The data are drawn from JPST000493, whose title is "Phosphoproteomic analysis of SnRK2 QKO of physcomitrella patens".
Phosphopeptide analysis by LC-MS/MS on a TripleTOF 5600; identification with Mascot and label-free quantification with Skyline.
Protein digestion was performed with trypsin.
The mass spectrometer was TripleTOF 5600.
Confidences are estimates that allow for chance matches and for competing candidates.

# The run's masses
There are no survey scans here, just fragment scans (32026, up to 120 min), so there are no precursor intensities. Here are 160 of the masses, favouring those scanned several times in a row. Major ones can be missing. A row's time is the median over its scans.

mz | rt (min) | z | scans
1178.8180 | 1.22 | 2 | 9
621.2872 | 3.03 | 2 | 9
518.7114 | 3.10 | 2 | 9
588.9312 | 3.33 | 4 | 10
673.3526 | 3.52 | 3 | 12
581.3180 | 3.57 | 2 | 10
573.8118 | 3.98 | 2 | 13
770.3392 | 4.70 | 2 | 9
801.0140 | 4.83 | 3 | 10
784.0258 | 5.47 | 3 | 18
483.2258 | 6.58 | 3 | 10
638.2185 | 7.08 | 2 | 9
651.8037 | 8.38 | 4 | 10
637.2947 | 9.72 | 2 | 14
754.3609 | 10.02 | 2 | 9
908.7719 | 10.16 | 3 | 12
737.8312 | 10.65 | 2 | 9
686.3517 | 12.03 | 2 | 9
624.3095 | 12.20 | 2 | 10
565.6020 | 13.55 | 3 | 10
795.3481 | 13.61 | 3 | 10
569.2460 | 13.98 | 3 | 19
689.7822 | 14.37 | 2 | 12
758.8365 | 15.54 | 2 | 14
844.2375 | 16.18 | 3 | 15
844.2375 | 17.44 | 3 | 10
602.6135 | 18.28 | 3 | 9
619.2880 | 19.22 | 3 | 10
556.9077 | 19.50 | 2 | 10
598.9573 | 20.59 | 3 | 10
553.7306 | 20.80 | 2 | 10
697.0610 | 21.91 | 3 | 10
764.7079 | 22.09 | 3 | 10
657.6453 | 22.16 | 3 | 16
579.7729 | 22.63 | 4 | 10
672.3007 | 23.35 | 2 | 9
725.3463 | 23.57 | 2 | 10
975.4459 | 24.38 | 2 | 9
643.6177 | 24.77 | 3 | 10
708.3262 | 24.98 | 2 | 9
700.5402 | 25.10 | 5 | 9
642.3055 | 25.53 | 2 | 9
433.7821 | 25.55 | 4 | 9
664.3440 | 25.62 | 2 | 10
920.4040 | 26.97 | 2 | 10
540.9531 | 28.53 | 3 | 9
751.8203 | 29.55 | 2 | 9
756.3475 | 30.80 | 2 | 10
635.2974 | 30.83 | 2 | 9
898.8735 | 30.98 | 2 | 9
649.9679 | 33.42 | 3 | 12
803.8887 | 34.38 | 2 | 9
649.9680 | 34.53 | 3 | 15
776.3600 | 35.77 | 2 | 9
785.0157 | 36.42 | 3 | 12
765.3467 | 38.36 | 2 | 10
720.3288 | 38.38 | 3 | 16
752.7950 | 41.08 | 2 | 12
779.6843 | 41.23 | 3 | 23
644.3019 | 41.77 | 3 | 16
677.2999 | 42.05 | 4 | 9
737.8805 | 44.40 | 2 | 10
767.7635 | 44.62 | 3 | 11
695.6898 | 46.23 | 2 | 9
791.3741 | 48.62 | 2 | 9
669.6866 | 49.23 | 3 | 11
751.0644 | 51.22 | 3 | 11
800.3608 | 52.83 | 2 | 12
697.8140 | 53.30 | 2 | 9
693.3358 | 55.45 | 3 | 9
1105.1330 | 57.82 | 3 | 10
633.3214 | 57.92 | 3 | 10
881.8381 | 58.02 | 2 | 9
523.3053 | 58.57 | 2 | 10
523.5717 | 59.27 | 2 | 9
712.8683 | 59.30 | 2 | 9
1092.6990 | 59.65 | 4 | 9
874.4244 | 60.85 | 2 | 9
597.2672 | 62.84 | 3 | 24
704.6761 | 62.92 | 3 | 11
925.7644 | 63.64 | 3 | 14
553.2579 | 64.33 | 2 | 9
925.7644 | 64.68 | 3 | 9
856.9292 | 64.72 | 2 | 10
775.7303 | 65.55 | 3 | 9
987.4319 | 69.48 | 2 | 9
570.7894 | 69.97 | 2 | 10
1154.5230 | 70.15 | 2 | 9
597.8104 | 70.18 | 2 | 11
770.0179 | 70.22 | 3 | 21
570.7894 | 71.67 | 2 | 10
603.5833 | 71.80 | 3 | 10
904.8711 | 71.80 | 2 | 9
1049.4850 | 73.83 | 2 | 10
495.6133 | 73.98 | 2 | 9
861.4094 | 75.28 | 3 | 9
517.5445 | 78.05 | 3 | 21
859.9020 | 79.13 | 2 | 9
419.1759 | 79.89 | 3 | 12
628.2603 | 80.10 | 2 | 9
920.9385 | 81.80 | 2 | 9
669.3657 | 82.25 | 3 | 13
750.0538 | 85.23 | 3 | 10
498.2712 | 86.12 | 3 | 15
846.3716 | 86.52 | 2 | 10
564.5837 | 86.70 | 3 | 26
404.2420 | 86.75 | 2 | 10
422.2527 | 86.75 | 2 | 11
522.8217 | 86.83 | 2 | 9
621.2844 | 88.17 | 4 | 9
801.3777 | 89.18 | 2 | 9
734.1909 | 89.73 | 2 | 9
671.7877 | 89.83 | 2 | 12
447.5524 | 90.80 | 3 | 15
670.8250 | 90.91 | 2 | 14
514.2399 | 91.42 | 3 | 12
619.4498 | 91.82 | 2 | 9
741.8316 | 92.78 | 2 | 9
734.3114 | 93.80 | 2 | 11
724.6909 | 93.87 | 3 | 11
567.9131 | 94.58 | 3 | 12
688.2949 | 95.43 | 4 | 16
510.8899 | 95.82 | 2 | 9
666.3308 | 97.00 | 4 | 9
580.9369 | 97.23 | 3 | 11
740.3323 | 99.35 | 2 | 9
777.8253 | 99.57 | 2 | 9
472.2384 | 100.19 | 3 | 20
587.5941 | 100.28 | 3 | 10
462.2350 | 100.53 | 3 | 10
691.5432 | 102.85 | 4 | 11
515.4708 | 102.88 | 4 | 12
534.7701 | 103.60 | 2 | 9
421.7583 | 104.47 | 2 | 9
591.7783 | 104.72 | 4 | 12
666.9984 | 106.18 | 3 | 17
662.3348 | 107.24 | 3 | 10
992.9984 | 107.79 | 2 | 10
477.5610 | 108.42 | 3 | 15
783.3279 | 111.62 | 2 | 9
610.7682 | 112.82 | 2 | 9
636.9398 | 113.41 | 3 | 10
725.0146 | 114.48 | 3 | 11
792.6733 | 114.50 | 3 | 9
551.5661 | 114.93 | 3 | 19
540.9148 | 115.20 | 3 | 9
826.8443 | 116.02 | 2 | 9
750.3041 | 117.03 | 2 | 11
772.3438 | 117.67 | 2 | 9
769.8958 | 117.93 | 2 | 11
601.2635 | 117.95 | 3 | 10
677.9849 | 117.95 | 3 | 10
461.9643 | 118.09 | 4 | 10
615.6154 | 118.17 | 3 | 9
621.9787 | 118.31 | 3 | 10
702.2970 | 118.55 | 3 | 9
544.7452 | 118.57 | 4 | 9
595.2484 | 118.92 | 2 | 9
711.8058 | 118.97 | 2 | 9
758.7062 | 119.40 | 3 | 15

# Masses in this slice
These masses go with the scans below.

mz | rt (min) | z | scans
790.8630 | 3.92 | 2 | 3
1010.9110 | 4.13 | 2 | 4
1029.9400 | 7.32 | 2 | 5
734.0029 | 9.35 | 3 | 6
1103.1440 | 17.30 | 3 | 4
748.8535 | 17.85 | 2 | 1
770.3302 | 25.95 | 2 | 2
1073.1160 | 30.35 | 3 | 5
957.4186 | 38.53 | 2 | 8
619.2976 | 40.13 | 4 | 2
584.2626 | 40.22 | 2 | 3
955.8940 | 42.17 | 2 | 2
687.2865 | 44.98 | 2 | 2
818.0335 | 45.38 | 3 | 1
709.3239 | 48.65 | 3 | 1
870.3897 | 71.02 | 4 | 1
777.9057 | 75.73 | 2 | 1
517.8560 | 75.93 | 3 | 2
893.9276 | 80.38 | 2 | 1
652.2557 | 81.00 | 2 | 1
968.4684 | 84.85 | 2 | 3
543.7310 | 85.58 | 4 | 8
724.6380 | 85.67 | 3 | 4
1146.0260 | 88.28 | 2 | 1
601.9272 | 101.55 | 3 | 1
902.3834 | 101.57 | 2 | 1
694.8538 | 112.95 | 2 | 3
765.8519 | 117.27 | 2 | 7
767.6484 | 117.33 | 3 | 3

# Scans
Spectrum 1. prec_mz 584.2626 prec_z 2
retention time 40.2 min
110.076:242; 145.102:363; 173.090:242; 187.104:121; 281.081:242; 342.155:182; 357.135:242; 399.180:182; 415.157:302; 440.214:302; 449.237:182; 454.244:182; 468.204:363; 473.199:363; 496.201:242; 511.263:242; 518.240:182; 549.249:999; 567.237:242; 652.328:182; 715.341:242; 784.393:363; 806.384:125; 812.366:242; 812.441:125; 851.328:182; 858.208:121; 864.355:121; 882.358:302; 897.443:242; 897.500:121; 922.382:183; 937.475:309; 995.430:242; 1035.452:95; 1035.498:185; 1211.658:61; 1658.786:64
Peak identities: 173.090 [b2]; 342.155 [internal FGH]; 399.180 [internal GFGH]; 449.237 [y9-H3PO4 2+]; 454.244 [y4]; 511.263 [y5]; 518.240 [b10 2+]; 715.341 [y7]; 851.328 [b8]; 864.355 [y8-H2O]; 882.358 [y8]; 897.443 [y9-H3PO4]; 922.382 [b9]; 937.475 [b10-H3PO4]; 995.430 [y9]; 1035.452 [b10]
Possible identities:
1. TAIS[+79.9663]GFGHALN: 0.99

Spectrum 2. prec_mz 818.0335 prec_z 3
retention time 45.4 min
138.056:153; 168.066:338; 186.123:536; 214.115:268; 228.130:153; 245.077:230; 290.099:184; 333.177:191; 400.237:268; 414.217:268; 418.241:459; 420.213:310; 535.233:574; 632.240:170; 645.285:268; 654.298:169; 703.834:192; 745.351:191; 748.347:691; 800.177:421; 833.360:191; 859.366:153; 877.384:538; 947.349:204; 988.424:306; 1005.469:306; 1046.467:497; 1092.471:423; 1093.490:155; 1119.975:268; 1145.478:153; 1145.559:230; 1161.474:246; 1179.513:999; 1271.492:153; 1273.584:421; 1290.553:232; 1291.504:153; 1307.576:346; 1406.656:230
Peak identities: 186.123 [a2]; 214.115 [b2]; 245.077 [internal DE]; 290.099 [internal SSD]; 333.177 [y3]; 420.213 [y4]; 535.233 [y5]; 645.285 [y12-H2O 2+]; 654.298 [y12 2+]; 703.834 [y13 2+]; 745.351 [b7]; 748.347 [y7]; 859.366 [y8-H2O]; 877.384 [y8]; 988.424 [y9-NH3]; 1046.467 [b10]; 1092.471 [y10]; 1119.975 [y21 2+]; 1179.513 [y11]; 1273.584 [b12]; 1290.553 [y12-NH3]; 1307.576 [y12]; 1406.656 [y13]
Possible identities:
1. NVSSDEISDVVQSSQENVDSGEK: 0.99

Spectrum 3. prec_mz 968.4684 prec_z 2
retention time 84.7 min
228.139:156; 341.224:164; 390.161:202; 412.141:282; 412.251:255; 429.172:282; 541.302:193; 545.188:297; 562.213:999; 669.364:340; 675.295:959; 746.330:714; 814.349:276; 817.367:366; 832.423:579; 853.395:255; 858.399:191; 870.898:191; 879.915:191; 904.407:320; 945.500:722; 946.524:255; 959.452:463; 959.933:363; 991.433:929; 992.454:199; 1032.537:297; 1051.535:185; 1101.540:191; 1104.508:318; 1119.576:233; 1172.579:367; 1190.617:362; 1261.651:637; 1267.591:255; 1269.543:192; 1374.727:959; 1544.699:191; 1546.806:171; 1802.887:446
Peak identities: 228.139 [b2]; 341.224 [b3]; 390.161 [y4]; 412.251 [b4]; 541.302 [b5]; 545.188 [y6-NH3]; 562.213 [y6]; 669.364 [b6]; 675.295 [y7]; 746.330 [y8]; 817.367 [y9]; 832.423 [b7]; 904.407 [y10]; 945.500 [b8]; 959.452 [prec-H2O 2+]; 991.433 [y11]; 1032.537 [b9]; 1101.540 [b10-H2O]; 1104.508 [y12]; 1119.576 [b10]; 1172.579 [b11-H2O]; 1190.617 [b11]; 1261.651 [b12]; 1267.591 [y13]; 1374.727 [b13]; 1802.887 [b18]
Possible identities:
1. VQLAEQYLSSAALGDANAD: 0.99

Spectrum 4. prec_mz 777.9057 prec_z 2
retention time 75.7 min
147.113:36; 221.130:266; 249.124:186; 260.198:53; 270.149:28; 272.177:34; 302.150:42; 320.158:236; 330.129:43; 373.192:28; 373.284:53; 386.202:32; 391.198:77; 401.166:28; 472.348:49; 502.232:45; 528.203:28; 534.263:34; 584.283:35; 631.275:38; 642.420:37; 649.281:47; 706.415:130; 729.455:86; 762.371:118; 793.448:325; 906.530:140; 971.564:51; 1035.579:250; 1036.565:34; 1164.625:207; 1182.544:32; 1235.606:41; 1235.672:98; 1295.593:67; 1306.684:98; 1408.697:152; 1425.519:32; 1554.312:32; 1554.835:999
Peak identities: 147.113 [y1]; 221.130 [a2]; 249.124 [b2]; 260.198 [y2]; 302.150 [b3-H2O]; 320.158 [b3]; 330.129 [internal AEE]; 373.192 [b4-H2O]; 373.284 [y3]; 391.198 [b4]; 401.166 [internal AAEE]; 472.348 [y4]; 502.232 [b5-H2O]; 631.275 [b6-H2O]; 642.420 [y6-CH4SO]; 649.281 [b6]; 706.415 [y6]; 729.455 [y7-CH4SO]; 762.371 [b7]; 793.448 [y7]; 906.530 [y8]; 1035.579 [y9]; 1164.625 [y10]; 1182.544 [b11]; 1235.672 [y11]; 1295.593 [b12]; 1306.684 [y12]; 1408.697 [b13]
Possible identities:
1. TFAAEEISSM[+15.9949]VLIK: 0.99

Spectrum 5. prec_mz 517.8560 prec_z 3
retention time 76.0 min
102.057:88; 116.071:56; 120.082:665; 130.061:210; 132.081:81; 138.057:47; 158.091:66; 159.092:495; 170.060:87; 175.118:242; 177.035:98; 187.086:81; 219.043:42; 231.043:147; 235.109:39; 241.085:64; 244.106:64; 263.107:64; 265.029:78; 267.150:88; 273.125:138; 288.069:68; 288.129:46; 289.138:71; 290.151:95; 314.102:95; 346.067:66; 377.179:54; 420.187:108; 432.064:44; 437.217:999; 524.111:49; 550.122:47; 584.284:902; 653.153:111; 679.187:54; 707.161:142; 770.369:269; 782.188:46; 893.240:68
Peak identities: 102.057 [imm E]; 120.082 [imm F]; 158.091 [y1-NH3]; 159.092 [imm W]; 175.118 [y1]; 273.125 [y2-NH3]; 290.151 [y2]; 377.179 [y5-NH3 2+]; 420.187 [y3-NH3]; 437.217 [y3]; 524.111 [b2]; 584.284 [y4]; 653.153 [b3]; 770.369 [y5]; 782.188 [b4]
Possible identities:
1. DC[+305.0682]EEWFFDR: 0.85

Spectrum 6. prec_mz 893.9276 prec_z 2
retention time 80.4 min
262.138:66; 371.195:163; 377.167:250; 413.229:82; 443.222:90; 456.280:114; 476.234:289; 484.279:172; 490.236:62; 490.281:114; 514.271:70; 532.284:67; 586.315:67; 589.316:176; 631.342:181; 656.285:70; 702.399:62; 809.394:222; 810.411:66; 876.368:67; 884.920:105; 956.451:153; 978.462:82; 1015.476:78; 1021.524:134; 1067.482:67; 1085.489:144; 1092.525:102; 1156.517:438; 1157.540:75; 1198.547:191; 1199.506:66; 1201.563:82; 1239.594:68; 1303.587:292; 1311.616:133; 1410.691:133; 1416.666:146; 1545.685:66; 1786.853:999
Peak identities: 262.138 [y2]; 371.195 [b4]; 377.167 [y3]; 456.280 [a5]; 476.234 [y4]; 484.279 [b5]; 589.316 [y5]; 631.342 [b6]; 809.394 [y7]; 884.920 [prec-H2O 2+]; 956.451 [y8]; 978.462 [b9]; 1067.482 [y9-H2O]; 1085.489 [y9]; 1092.525 [y10-CH4SO]; 1156.517 [y10]; 1198.547 [b11]; 1239.594 [y11-CH4SO]; 1303.587 [y11]; 1311.616 [b12]; 1410.691 [b13]; 1416.666 [y12]; 1545.685 [y13]; 1786.853 [prec]
Possible identities:
1. AAVELFAEM[+15.9949]GYIVDDK: 0.90

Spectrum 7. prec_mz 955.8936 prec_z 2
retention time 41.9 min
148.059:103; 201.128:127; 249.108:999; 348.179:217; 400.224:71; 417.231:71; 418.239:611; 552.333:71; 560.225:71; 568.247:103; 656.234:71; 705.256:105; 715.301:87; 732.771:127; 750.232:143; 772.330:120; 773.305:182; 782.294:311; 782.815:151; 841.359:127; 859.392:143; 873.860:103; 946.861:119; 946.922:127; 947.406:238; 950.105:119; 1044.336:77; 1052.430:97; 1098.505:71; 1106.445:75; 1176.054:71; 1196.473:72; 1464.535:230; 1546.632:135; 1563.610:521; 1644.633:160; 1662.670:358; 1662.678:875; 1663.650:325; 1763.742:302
Peak identities: 148.059 [y1]; 249.108 [y2]; 348.179 [y3]; 568.247 [b5]; 715.301 [b6]; 772.330 [b7]; 841.359 [b8-H2O]; 1052.430 [y9]; 1106.445 [b10]; 1196.473 [y11]; 1464.535 [b13]; 1563.610 [b14]; 1662.678 [b15]; 1763.742 [b16]
Possible identities:
1. VFSSM[+15.9949]FGSSC[+57.0215]NEDVVTE: 0.99

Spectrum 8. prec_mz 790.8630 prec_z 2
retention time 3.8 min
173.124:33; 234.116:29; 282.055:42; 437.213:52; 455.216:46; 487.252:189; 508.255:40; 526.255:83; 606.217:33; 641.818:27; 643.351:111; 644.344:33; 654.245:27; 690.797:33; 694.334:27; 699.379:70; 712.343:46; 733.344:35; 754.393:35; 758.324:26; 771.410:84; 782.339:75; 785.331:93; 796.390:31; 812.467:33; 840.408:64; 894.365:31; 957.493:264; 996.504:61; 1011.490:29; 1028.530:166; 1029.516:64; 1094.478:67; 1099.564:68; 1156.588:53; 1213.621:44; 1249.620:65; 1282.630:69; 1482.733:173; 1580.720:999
Peak identities: 487.252 [y5]; 641.818 [y13-H3PO4 2+]; 643.351 [y6]; 712.343 [b8-H3PO4]; 754.393 [y7-NH3]; 771.410 [y7]; 840.408 [b9-H3PO4]; 957.493 [y8]; 996.504 [b10-H3PO4]; 1011.490 [y9-NH3]; 1028.530 [y9]; 1094.478 [b10]; 1099.564 [y10]; 1156.588 [y11]; 1213.621 [y12]; 1282.630 [y13-H3PO4]; 1580.720 [prec]
Possible identities:
1. TVS[+79.9663]GGAAWQRPGVTN: 0.95

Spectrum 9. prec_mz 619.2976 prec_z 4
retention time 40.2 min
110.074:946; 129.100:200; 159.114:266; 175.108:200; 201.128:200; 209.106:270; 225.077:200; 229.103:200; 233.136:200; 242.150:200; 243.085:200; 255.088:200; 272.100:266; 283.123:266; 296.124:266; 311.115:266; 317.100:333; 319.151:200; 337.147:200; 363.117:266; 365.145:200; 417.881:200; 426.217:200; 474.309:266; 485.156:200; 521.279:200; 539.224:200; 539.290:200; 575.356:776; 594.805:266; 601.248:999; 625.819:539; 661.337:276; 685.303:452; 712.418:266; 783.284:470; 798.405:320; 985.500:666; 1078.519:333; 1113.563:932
Peak identities: 110.074 [imm H]; 209.106 [internal AH]; 474.309 [y4]; 575.356 [y5]; 594.805 [prec-H3PO4 4+]; 625.819 [y11 2+]; 661.337 [y12 2+]; 685.303 [b7-H3PO4]; 712.418 [y6]; 783.284 [b7]; 798.405 [b8-H3PO4]; 985.500 [y9]; 1113.563 [y10]
Possible identities:
1. KDSS[+79.9663]IGDLASVAHQEGSHTISVR: 0.50
2. KDS[+79.9663]SIGDLASVAHQEGSHTISVR: 0.35
These differ only in where the modification sits.

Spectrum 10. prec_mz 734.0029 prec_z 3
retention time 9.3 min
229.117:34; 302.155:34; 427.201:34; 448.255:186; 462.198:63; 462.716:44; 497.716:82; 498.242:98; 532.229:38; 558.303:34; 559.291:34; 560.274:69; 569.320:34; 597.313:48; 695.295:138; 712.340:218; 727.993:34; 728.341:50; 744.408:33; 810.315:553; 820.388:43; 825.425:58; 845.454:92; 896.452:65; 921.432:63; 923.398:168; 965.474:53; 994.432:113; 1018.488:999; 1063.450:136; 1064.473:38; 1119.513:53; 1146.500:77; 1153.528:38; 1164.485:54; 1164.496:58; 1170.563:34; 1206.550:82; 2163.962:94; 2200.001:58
Peak identities: 229.117 [internal DI]; 427.201 [b4-H3PO4]; 448.255 [y4]; 462.198 [b8 2+]; 497.716 [b9 2+]; 498.242 [b5-H3PO4]; 532.229 [b10-H2O 2+]; 559.291 [y5-NH3]; 560.274 [y10 2+]; 597.313 [b6-H3PO4]; 695.295 [b6]; 712.340 [b7-H3PO4]; 727.993 [prec-H2O 3+]; 728.341 [prec-NH3 3+]; 810.315 [b7]; 820.388 [y7]; 825.425 [b8-H3PO4]; 896.452 [b9-H3PO4]; 921.432 [y8]; 923.398 [b8]; 994.432 [b9]; 1018.488 [y9]; 1063.450 [b10-H2O]; 1119.513 [y10]; 1164.496 [b11-H2O]; 1206.550 [y11]; 2200.001 [prec]
Possible identities:
1. RSNS[+79.9663]AVDIASTPTEDQPGFK: 0.55
2. RS[+79.9663]NSAVDIASTPTEDQPGFK: 0.40
These differ only in where the modification sits.

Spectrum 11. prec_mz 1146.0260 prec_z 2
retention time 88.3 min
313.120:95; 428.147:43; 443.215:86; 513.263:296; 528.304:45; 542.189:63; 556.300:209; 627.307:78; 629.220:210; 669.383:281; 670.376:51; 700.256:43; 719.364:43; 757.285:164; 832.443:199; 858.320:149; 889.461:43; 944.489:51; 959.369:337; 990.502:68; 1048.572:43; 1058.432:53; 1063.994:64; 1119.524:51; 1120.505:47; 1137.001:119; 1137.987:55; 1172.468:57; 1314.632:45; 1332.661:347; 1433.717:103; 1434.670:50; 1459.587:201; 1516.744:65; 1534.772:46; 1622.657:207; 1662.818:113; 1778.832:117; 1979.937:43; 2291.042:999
Peak identities: 313.120 [y2]; 428.147 [y3]; 443.215 [b4]; 528.304 [a5]; 542.189 [y4]; 556.300 [b5]; 629.220 [y5]; 669.383 [b6]; 700.256 [y6]; 757.285 [y7]; 832.443 [b7]; 858.320 [y8]; 889.461 [b8]; 959.369 [y9]; 990.502 [b9]; 1058.432 [y10]; 1137.001 [prec-H2O 2+]; 1172.468 [y11]; 1314.632 [b12-H2O]; 1332.661 [b12]; 1433.717 [b13]; 1459.587 [y14]; 1516.744 [b14-H2O]; 1534.772 [b14]; 1622.657 [y15]; 1662.818 [b16]; 2291.042 [prec]
Possible identities:
1. IAEELIYGTENVTTGASNDFM[+15.9949]: 0.99

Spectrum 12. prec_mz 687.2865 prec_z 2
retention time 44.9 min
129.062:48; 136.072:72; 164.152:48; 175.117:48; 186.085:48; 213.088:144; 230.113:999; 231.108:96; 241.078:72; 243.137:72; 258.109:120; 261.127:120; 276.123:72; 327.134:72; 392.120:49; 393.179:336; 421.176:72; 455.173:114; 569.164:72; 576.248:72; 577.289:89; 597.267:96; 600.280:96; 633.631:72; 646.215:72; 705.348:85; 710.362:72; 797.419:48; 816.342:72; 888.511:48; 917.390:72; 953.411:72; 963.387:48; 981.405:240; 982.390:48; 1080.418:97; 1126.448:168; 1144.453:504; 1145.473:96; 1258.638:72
Peak identities: 213.088 [y2-NH3]; 230.113 [y2]; 393.179 [y3]; 597.267 [y5]; 646.215 [b7-H2O]; 710.362 [y6]; 953.411 [a10]; 963.387 [b10-H2O]; 981.405 [b10]; 1126.448 [b11-H2O]; 1144.453 [b11]
Possible identities:
1. M[+15.9949]GADDGTLGFYPN: 0.75

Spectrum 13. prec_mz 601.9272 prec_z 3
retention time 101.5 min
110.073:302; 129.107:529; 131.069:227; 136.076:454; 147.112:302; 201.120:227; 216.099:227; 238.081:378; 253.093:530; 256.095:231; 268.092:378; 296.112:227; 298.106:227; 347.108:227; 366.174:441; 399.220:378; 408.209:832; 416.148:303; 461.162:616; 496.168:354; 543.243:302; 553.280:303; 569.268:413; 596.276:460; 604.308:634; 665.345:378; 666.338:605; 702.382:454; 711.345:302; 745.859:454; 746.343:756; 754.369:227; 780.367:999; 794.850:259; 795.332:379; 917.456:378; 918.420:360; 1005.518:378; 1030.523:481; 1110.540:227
Peak identities: 110.073 [imm H]; 136.076 [imm Y]; 147.112 [y1]; 216.099 [b2]; 408.209 [y4]; 569.268 [prec-H3PO4 3+]; 665.345 [y7]; 711.345 [y13 2+]; 745.859 [y14-H3PO4 2+]; 780.367 [y8]; 794.850 [y14 2+]; 1030.523 [y10]
Possible identities:
1. SQS[+79.9663]NNYLHDASVSSSK: 0.75
2. SQSNNY[+79.9663]LHDASVSSSK: 0.10
These differ only in where the modification sits.

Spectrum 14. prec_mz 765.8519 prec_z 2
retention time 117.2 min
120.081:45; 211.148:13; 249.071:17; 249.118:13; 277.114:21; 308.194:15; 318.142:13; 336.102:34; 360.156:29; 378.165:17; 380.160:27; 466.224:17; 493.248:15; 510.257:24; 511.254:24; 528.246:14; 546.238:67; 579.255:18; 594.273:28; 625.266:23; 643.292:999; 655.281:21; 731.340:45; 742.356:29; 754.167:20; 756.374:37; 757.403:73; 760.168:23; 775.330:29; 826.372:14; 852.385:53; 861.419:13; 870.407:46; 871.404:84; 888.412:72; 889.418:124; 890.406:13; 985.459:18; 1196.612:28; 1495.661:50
Peak identities: 120.081 [imm F]; 249.071 [y2]; 277.114 [b2]; 308.194 [internal LPP]; 336.102 [y3]; 360.156 [b3-H2O]; 378.165 [b3]; 510.257 [internal PPLSD]; 511.254 [internal FSYL]; 546.238 [y5]; 643.292 [y6]; 756.374 [y7]; 775.330 [b6]; 870.407 [b7-H2O]; 888.412 [b7]; 985.459 [b8]
Possible identities:
1. FETFSYLPPLSDD: 0.99

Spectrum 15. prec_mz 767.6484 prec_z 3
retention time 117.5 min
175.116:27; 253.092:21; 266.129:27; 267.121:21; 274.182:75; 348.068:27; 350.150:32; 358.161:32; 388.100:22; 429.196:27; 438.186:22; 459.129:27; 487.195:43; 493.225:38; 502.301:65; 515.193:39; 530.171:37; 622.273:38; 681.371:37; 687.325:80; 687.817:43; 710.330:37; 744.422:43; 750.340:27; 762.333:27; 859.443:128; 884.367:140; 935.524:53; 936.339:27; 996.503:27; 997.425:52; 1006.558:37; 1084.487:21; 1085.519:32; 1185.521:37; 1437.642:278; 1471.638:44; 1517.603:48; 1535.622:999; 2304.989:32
Peak identities: 266.129 [b2]; 493.225 [y5]; 515.193 [b9 2+]; 622.273 [y6]; 884.367 [y8]; 1084.487 [y10]; 1185.521 [y11]
Possible identities:
1. HQHS[+79.9663]SSLDGSTSLDFEGSDSK: 0.30
2. HQHSSS[+79.9663]LDGSTSLDFEGSDSK: 0.30
3. HQHSS[+79.9663]SLDGSTSLDFEGSDSK: 0.25
These differ only in where the modification sits.

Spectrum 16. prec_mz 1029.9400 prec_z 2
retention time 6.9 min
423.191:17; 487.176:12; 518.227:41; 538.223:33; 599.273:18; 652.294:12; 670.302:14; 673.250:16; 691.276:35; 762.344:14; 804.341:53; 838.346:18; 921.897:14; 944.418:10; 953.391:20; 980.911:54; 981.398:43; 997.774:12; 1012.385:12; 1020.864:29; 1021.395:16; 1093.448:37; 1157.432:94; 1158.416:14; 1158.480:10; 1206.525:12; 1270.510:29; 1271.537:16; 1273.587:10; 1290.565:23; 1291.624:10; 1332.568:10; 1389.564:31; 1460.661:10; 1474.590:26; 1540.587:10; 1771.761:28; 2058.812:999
Peak identities: 599.273 [b6]; 652.294 [b7-H2O]; 670.302 [b7]; 921.897 [y18 2+]; 1291.624 [y13-H3PO4]; 1332.568 [y12]; 1389.564 [y13]; 1771.761 [y17]
Possible identities:
1. SEAPDVAGTEELSSES[+79.9663]GSVK: 0.20
2. SEAPDVAGTEELSSESGS[+79.9663]VK: 0.20
3. SEAPDVAGTEELSS[+79.9663]ESGSVK: 0.20
4. SEAPDVAGTEELS[+79.9663]SESGSVK: 0.20
These differ only in where the modification sits.

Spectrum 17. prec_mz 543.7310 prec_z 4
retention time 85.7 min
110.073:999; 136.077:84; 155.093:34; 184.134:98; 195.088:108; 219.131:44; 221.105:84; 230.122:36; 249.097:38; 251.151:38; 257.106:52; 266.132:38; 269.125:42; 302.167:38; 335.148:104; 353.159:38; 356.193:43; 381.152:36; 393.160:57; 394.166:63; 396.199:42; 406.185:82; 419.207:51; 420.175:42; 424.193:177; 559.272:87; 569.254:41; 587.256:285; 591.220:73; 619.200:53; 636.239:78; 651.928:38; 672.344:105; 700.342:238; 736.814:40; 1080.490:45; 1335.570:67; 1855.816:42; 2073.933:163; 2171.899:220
Peak identities: 110.073 [imm H]; 136.077 [imm Y]; 195.088 [b2]; 219.131 [y2]; 251.151 [internal IH]; 335.148 [b4-H2O]; 353.159 [b4]; 356.193 [y3]; 381.152 [internal HQD]; 396.199 [a5]; 406.185 [b5-H2O]; 419.207 [b8 2+]; 424.193 [b5]; 569.254 [b11 2+]; 587.256 [b6]; 651.928 [b17 3+]; 672.344 [a7]; 700.342 [b7]; 736.814 [b14-H3PO4 2+]; 1080.490 [b10]; 1335.570 [b13-H3PO4]; 1855.816 [b17-H3PO4]; 2171.899 [prec]
Possible identities:
1. HGGTAYIHQDGS[+79.9663]EHVM[+15.9949]HLS: 0.95

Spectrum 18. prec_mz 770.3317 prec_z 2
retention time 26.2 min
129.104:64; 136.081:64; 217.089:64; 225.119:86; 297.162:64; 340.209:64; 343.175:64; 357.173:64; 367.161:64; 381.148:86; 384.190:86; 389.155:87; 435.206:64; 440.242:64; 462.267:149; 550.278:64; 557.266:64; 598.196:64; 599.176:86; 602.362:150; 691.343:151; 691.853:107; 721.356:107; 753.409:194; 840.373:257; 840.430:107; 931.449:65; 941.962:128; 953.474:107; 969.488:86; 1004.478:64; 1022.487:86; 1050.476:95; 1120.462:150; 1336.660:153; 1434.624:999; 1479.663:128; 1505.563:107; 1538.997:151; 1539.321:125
Peak identities: -
Possible identities: none found

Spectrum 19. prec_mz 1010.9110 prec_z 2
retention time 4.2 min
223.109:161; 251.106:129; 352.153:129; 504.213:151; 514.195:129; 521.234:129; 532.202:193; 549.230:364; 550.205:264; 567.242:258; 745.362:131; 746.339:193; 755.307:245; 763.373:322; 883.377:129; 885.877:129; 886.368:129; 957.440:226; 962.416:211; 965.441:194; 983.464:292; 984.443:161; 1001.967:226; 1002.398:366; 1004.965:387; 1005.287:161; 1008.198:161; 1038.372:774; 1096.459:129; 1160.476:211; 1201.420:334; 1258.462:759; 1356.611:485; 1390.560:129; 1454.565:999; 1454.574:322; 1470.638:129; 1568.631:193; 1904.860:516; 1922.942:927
Peak identities: 223.109 [a2]; 251.106 [b2]; 352.153 [b3]; 549.230 [b5-H2O]; 550.205 [b5-NH3]; 567.242 [b5]; 745.362 [b7-H2O]; 746.339 [b7-NH3]; 755.307 [y6-H3PO4]; 763.373 [b7]; 883.377 [y7-H3PO4]; 885.877 [y15 2+]; 965.441 [b9-H2O]; 983.464 [b9]; 1002.398 [prec-NH3 2+]; 1038.372 [y8]; 1160.476 [y10-H3PO4]; 1201.420 [y9]; 1258.462 [y10]; 1356.611 [y12-H3PO4]; 1454.574 [y12]; 1470.638 [y13-H3PO4]; 1568.631 [y13]
Possible identities:
1. SYTTNPVGYGQSS[+79.9663]M[+15.9949]NYR: 0.65
2. SYTTNPVGYGQS[+79.9663]SM[+15.9949]NYR: 0.35
These differ only in where the modification sits.

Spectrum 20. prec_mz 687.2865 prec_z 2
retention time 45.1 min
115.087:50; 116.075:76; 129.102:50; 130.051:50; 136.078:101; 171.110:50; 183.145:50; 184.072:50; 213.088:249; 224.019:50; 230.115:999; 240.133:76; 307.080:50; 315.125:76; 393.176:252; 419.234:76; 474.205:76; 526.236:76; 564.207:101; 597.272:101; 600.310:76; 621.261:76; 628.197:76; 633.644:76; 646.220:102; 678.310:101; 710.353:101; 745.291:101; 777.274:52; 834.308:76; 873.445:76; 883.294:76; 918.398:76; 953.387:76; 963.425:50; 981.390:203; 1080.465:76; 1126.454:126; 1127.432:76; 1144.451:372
Peak identities: 136.078 [imm Y]; 213.088 [y2-NH3]; 230.115 [y2]; 393.176 [y3]; 597.272 [y5]; 646.220 [b7-H2O]; 710.353 [y6]; 981.390 [b10]; 1080.465 [y10-H2O]; 1126.454 [b11-H2O]; 1144.451 [b11]
Possible identities:
1. M[+15.9949]GADDGTLGFYPN: 0.75

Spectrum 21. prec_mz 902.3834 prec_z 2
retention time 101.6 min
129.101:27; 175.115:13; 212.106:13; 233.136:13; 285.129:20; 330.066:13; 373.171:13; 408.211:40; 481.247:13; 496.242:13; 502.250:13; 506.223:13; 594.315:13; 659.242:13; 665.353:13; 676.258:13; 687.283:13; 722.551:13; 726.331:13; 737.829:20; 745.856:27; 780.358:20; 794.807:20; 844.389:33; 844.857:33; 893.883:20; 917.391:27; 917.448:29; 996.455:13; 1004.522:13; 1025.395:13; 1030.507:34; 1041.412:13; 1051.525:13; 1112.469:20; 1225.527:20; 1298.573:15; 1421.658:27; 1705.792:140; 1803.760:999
Peak identities: 408.211 [y4]; 594.315 [y6]; 665.353 [y7]; 676.258 [b6-H3PO4]; 745.856 [y14-H3PO4 2+]; 780.358 [y8]; 893.883 [prec-NH3 2+]; 917.448 [y9]; 1030.507 [y10]; 1112.469 [b10-H3PO4]; 1298.573 [b12-H3PO4]; 1421.658 [y13]; 1803.760 [prec]
Possible identities:
1. SQS[+79.9663]NNYLHDASVSSSK: 0.55
2. S[+79.9663]QSNNYLHDASVSSSK: 0.35
These differ only in where the modification sits.

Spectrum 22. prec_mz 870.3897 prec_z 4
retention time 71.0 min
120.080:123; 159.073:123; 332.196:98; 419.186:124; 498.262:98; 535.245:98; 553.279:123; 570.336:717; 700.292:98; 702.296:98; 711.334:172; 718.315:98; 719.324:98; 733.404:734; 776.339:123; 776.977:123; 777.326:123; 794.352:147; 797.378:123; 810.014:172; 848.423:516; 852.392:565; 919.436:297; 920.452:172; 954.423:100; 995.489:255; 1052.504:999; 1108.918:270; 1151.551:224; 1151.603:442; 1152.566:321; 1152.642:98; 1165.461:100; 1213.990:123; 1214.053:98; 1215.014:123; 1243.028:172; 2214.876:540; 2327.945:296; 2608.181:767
Peak identities: 120.080 [imm F]; 570.336 [y5]; 711.334 [b7]; 733.404 [y6]; 848.423 [y7]; 995.489 [y8]; 1052.504 [y9]; 1151.603 [y10]; 1213.990 [b22 2+]; 2214.876 [b20]; 2327.945 [b21]
Possible identities:
1. SASSQIHPPDS[+79.9663]PTHSEVDM[+15.9949]DIVGFDYPQVAR: 0.70
2. SASSQIHPPDSPTHS[+79.9663]EVDM[+15.9949]DIVGFDYPQVAR: 0.10
3. SASSQIHPPDSPT[+79.9663]HSEVDM[+15.9949]DIVGFDYPQVAR: 0.05
These differ only in where the modification sits.

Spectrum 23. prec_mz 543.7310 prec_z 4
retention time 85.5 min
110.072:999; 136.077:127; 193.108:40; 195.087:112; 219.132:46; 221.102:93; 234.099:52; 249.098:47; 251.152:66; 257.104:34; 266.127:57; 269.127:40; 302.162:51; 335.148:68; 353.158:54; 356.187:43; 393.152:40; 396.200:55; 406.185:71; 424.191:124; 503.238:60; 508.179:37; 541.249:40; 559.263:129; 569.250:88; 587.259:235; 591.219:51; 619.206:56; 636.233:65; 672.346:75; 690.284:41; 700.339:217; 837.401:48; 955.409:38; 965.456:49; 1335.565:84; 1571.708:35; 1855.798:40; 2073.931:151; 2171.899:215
Same precursor as scan 17 and at about the same time. The peaks in common include scan 17's b2, b4, b5, b6, b7, b11 2+, y2 and y3.
Peak identities: 110.072 [imm H]; 136.077 [imm Y]; 195.087 [b2]; 219.132 [y2]; 234.099 [b3-H2O]; 251.152 [internal IH]; 335.148 [b4-H2O]; 353.158 [b4]; 356.187 [y3]; 396.200 [a5]; 406.185 [b5-H2O]; 424.191 [b5]; 503.238 [y4]; 559.263 [a6]; 569.250 [b11 2+]; 587.259 [b6]; 672.346 [a7]; 700.339 [b7]; 837.401 [b8]; 965.456 [b9]; 1335.565 [b13-H3PO4]; 1571.708 [b15-H3PO4]; 1855.798 [b17-H3PO4]; 2171.899 [prec]
Possible identities:
1. HGGTAYIHQDGS[+79.9663]EHVM[+15.9949]HLS: 0.90
2. HGGTAYIHQDGS[+79.9663]EH[+15.9949]VMHLS: 0.05
These differ only in where the modification sits.

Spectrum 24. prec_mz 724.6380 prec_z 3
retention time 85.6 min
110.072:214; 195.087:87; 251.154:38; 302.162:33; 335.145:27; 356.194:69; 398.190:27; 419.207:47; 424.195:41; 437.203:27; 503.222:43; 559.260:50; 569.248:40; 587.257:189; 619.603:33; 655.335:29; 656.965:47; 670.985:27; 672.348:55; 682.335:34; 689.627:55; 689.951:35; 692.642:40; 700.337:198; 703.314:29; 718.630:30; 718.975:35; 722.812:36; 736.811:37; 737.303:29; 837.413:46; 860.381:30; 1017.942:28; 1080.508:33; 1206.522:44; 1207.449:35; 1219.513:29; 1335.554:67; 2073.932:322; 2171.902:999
The same neutral mass as scan 17, at another charge and at about the same time. Recurring here: scan 17's b2, b5, b6, b7, b8 2+, b11 2+ and y3.
Peak identities: 110.072 [imm H]; 195.087 [b2]; 335.145 [b4-H2O]; 356.194 [y3]; 419.207 [b8 2+]; 424.195 [b5]; 503.222 [y4]; 559.260 [a6]; 569.248 [b11 2+]; 587.257 [b6]; 672.348 [a7]; 682.335 [b7-H2O]; 700.337 [b7]; 718.630 [prec-H2O 3+]; 718.975 [prec-NH3 3+]; 736.811 [b14-H3PO4 2+]; 837.413 [b8]; 1017.942 [y18 2+]; 1206.522 [b12-H3PO4]; 1207.449 [y10]; 1335.554 [b13-H3PO4]; 2171.902 [prec]
Possible identities:
1. HGGTAYIHQDGS[+79.9663]EHVM[+15.9949]HLS: 0.98

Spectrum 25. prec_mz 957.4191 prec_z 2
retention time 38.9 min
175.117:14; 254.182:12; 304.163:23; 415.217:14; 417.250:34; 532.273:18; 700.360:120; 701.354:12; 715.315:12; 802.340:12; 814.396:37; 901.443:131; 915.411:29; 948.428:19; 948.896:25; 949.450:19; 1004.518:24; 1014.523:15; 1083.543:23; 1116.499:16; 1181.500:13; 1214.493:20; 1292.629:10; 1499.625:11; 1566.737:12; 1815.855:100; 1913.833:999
Peak identities: 175.117 [y1]; 304.163 [y2]; 415.217 [b4]; 417.250 [y3]; 532.273 [y4]; 700.360 [y6]; 715.315 [b7-H2O]; 802.340 [b8-H3PO4]; 814.396 [y7]; 901.443 [y8]; 915.411 [b9-H3PO4]; 948.428 [prec-H2O 2+]; 948.896 [prec-NH3 2+]; 1014.523 [y9]; 1083.543 [y10-H3PO4]; 1116.499 [b11-H3PO4]; 1181.500 [y10]; 1214.493 [b11]; 1499.625 [y13]; 1913.833 [prec]
Possible identities:
1. LSVDGNM[+15.9949]S[+79.9663]ISNPADLER: 0.99

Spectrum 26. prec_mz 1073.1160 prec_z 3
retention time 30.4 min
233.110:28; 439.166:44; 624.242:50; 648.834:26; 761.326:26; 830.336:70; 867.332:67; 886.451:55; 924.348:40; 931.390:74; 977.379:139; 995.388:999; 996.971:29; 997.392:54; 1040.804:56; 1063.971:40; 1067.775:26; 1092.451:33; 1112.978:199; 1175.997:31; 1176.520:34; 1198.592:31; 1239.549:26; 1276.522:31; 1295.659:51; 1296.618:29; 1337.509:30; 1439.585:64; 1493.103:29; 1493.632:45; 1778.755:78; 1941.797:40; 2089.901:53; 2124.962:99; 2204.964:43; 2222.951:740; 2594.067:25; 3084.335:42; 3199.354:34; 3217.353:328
Peak identities: 233.110 [y2]; 439.166 [b3]; 624.242 [b6]; 867.332 [b9]; 886.451 [y8]; 924.348 [b10]; 931.390 [b11-CH4SO]; 977.379 [b11-H2O]; 995.388 [b11]; 1092.451 [b12]; 1175.997 [y24 2+]; 1198.592 [y12]; 1276.522 [b14]; 1295.659 [y13]; 1439.585 [b15]; 1493.103 [b31 2+]; 1778.755 [y18]; 1941.797 [y19]; 2124.962 [y22-H3PO4]; 2204.964 [y22-H2O]; 2222.951 [y22]; 2594.067 [y27]; 3084.335 [b32]
Possible identities:
1. M[+15.9949]YQGGAGGEGAPPSYGGSDS[+79.9663]PPSGAGPKIEEVD: 0.75
2. M[+15.9949]YQGGAGGEGAPPSYGGS[+79.9663]DSPPSGAGPKIEEVD: 0.15
These differ only in where the modification sits.

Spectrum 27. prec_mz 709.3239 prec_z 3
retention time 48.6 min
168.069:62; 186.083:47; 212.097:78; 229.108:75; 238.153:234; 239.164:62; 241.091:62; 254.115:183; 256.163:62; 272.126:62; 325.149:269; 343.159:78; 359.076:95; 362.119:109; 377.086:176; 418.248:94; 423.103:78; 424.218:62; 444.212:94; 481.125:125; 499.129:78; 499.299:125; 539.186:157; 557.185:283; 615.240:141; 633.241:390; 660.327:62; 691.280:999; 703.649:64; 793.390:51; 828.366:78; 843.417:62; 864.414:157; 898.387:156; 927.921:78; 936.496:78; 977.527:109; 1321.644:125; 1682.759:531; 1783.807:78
Peak identities: 254.115 [b3-H2O]; 272.126 [b3]; 325.149 [b4-H2O]; 343.159 [b4]; 444.212 [b5]; 703.649 [prec-NH3 3+]; 843.417 [y16-H3PO4 2+]; 898.387 [y7]; 927.921 [y17 2+]; 1321.644 [y12]; 1682.759 [y15]; 1783.807 [y16]
Possible identities:
1. [+42.0106]-AASATPPS[+79.9663]PGGLVAEEQHER: 0.90

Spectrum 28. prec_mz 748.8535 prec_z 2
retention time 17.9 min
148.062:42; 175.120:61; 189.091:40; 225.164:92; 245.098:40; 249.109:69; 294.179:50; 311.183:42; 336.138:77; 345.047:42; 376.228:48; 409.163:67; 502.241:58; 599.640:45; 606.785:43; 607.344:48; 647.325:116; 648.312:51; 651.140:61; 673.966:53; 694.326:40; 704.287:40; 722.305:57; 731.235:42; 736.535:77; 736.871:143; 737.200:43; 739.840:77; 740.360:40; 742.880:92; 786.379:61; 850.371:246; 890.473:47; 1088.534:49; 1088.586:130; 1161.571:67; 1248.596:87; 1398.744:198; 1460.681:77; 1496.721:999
Peak identities: 148.062 [y1]; 245.098 [b2]; 249.109 [y2]; 336.138 [y3]; 502.241 [b5]; 647.325 [y6]; 694.326 [a7]; 722.305 [b7]; 739.840 [prec-H2O 2+]; 786.379 [b8-CH4SO]; 850.371 [b8]; 1161.571 [b11]; 1248.596 [b12]
Possible identities:
1. M[+15.9949]PSAVGYQPTLSTE: 0.98

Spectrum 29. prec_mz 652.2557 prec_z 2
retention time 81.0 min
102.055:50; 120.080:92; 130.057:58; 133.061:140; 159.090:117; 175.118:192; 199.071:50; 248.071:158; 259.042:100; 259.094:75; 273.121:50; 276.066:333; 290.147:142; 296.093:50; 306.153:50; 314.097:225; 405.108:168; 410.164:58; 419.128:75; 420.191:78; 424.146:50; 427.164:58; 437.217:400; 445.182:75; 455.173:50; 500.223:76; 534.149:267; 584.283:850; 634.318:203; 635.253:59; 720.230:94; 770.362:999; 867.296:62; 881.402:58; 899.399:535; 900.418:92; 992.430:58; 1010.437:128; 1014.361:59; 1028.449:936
Compared with scan 5, the neutral mass is about 248.05 Da lighter. Recurring here: that scan's y1, y2, y3, y4 and y5. Moved by the same mass: scan 5's b2 to 276.066, b3 to 405.108, b4 to 534.149.
Peak identities: 102.055 [imm E]; 120.080 [imm F]; 159.090 [imm W]; 175.118 [y1]; 248.071 [a2]; 259.094 [internal EE]; 273.121 [y2-NH3]; 276.066 [b2]; 290.147 [y2]; 405.108 [b3]; 420.191 [y3-NH3]; 437.217 [y3]; 534.149 [b4]; 584.283 [y4]; 720.230 [b5]; 770.362 [y5]; 867.296 [b6]; 881.402 [y6-H2O]; 899.399 [y6]; 1010.437 [y7-H2O]; 1014.361 [b7]; 1028.449 [y7]
Possible identities:
1. DC[+57.0215]EEWFFDR: 0.99

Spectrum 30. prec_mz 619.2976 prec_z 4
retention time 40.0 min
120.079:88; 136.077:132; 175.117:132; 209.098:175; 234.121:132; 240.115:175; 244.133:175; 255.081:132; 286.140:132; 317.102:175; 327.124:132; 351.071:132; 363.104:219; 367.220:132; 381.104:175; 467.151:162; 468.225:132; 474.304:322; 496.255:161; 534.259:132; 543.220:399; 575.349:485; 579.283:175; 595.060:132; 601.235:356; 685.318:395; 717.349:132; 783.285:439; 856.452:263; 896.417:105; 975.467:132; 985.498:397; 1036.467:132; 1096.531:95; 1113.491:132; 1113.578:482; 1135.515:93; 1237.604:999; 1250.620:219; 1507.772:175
Peak identities: 175.117 [y1]; 244.133 [b2]; 286.140 [internal IGD]; 474.304 [y4]; 575.349 [y5]; 685.318 [b7-H3PO4]; 783.285 [b7]; 856.452 [y8]; 985.498 [y9]; 1096.531 [y10-NH3]; 1113.578 [y10]; 1135.515 [b11-H2O]; 1250.620 [y11]; 1507.772 [y14]
Possible identities:
1. KDSS[+79.9663]IGDLASVAHQEGSHTISVR: 0.50
2. KDS[+79.9663]SIGDLASVAHQEGSHTISVR: 0.40
These differ only in where the modification sits.

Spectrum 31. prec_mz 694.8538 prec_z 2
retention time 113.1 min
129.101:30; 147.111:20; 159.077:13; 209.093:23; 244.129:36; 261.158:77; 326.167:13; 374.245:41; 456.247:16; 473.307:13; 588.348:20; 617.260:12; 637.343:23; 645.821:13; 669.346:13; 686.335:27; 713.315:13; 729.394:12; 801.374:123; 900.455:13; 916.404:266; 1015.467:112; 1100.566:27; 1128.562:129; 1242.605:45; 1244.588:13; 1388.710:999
Peak identities: 147.111 [y1]; 159.077 [a2]; 244.129 [y2-NH3]; 261.158 [y2]; 374.245 [y3]; 473.307 [y4]; 637.343 [y11 2+]; 686.335 [b6]; 801.374 [b7]; 916.404 [b8]; 1015.467 [b9]; 1100.566 [a10]; 1128.562 [b10]; 1242.605 [b11]; 1388.710 [prec]
Possible identities:
1. DALRETDDVLNK: 0.90

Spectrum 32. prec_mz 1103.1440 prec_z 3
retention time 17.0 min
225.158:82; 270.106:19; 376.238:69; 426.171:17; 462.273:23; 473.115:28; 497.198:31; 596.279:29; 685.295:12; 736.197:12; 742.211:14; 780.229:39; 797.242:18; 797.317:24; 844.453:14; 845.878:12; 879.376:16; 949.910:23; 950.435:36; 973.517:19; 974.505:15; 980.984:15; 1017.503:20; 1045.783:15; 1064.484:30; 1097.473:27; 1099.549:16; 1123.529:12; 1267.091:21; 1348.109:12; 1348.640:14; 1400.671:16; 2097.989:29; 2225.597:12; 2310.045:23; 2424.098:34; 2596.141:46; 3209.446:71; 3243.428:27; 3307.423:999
Peak identities: 844.453 [y8]; 980.984 [y18 2+]; 1097.473 [prec-NH3 3+]; 1348.109 [y25 2+]; 1400.671 [y13]; 2097.989 [y19]; 2310.045 [y21]; 2424.098 [y22]; 2596.141 [y24]
Possible identities:
1. S[+79.9663]SSEAAVGDNPDHGM[+15.9949]ISRPSQDEEAEAIVGR: 0.60
2. SSS[+79.9663]EAAVGDNPDHGM[+15.9949]ISRPSQDEEAEAIVGR: 0.15
3. SS[+79.9663]SEAAVGDNPDHGM[+15.9949]ISRPSQDEEAEAIVGR: 0.15
These differ only in where the modification sits.

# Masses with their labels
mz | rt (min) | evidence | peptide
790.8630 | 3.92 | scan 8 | TVS[+79.9663]GGAAWQRPGVTN
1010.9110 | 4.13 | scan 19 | SYTTNPVGYGQSS[+79.9663]M[+15.9949]NYR (site uncertain)
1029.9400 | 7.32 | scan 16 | SEAPDVAGTEELSSES[+79.9663]GSVK (site uncertain)
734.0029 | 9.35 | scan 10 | RSNS[+79.9663]AVDIASTPTEDQPGFK (site uncertain)
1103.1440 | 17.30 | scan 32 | S[+79.9663]SSEAAVGDNPDHGM[+15.9949]ISRPSQDEEAEAIVGR (site uncertain)
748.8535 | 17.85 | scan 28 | M[+15.9949]PSAVGYQPTLSTE
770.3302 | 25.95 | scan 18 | not assigned
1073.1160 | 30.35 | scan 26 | M[+15.9949]YQGGAGGEGAPPSYGGSDS[+79.9663]PPSGAGPKIEEVD (site uncertain)
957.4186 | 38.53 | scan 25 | LSVDGNM[+15.9949]S[+79.9663]ISNPADLER
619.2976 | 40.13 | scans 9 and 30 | KDSS[+79.9663]IGDLASVAHQEGSHTISVR (site uncertain)
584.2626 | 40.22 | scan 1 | TAIS[+79.9663]GFGHALN
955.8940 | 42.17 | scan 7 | VFSSM[+15.9949]FGSSC[+57.0215]NEDVVTE
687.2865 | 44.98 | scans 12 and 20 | M[+15.9949]GADDGTLGFYPN (uncertain)
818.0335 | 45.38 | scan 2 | NVSSDEISDVVQSSQENVDSGEK
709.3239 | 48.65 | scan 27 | [+42.0106]-AASATPPS[+79.9663]PGGLVAEEQHER
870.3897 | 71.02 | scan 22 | SASSQIHPPDS[+79.9663]PTHSEVDM[+15.9949]DIVGFDYPQVAR (site uncertain)
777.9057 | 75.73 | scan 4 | TFAAEEISSM[+15.9949]VLIK
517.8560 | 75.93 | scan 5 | DC[+305.0682]EEWFFDR
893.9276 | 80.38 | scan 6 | AAVELFAEM[+15.9949]GYIVDDK
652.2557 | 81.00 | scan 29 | DC[+57.0215]EEWFFDR
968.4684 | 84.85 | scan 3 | VQLAEQYLSSAALGDANAD
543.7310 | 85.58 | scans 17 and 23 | HGGTAYIHQDGS[+79.9663]EHVM[+15.9949]HLS
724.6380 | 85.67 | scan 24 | HGGTAYIHQDGS[+79.9663]EHVM[+15.9949]HLS
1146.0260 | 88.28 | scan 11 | IAEELIYGTENVTTGASNDFM[+15.9949]
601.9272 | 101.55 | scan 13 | SQS[+79.9663]NNYLHDASVSSSK (site uncertain)
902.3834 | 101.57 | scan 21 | SQS[+79.9663]NNYLHDASVSSSK (site uncertain)
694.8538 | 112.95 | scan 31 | DALRETDDVLNK
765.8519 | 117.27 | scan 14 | FETFSYLPPLSDD
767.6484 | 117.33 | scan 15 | HQHS[+79.9663]SSLDGSTSLDFEGSDSK (site uncertain)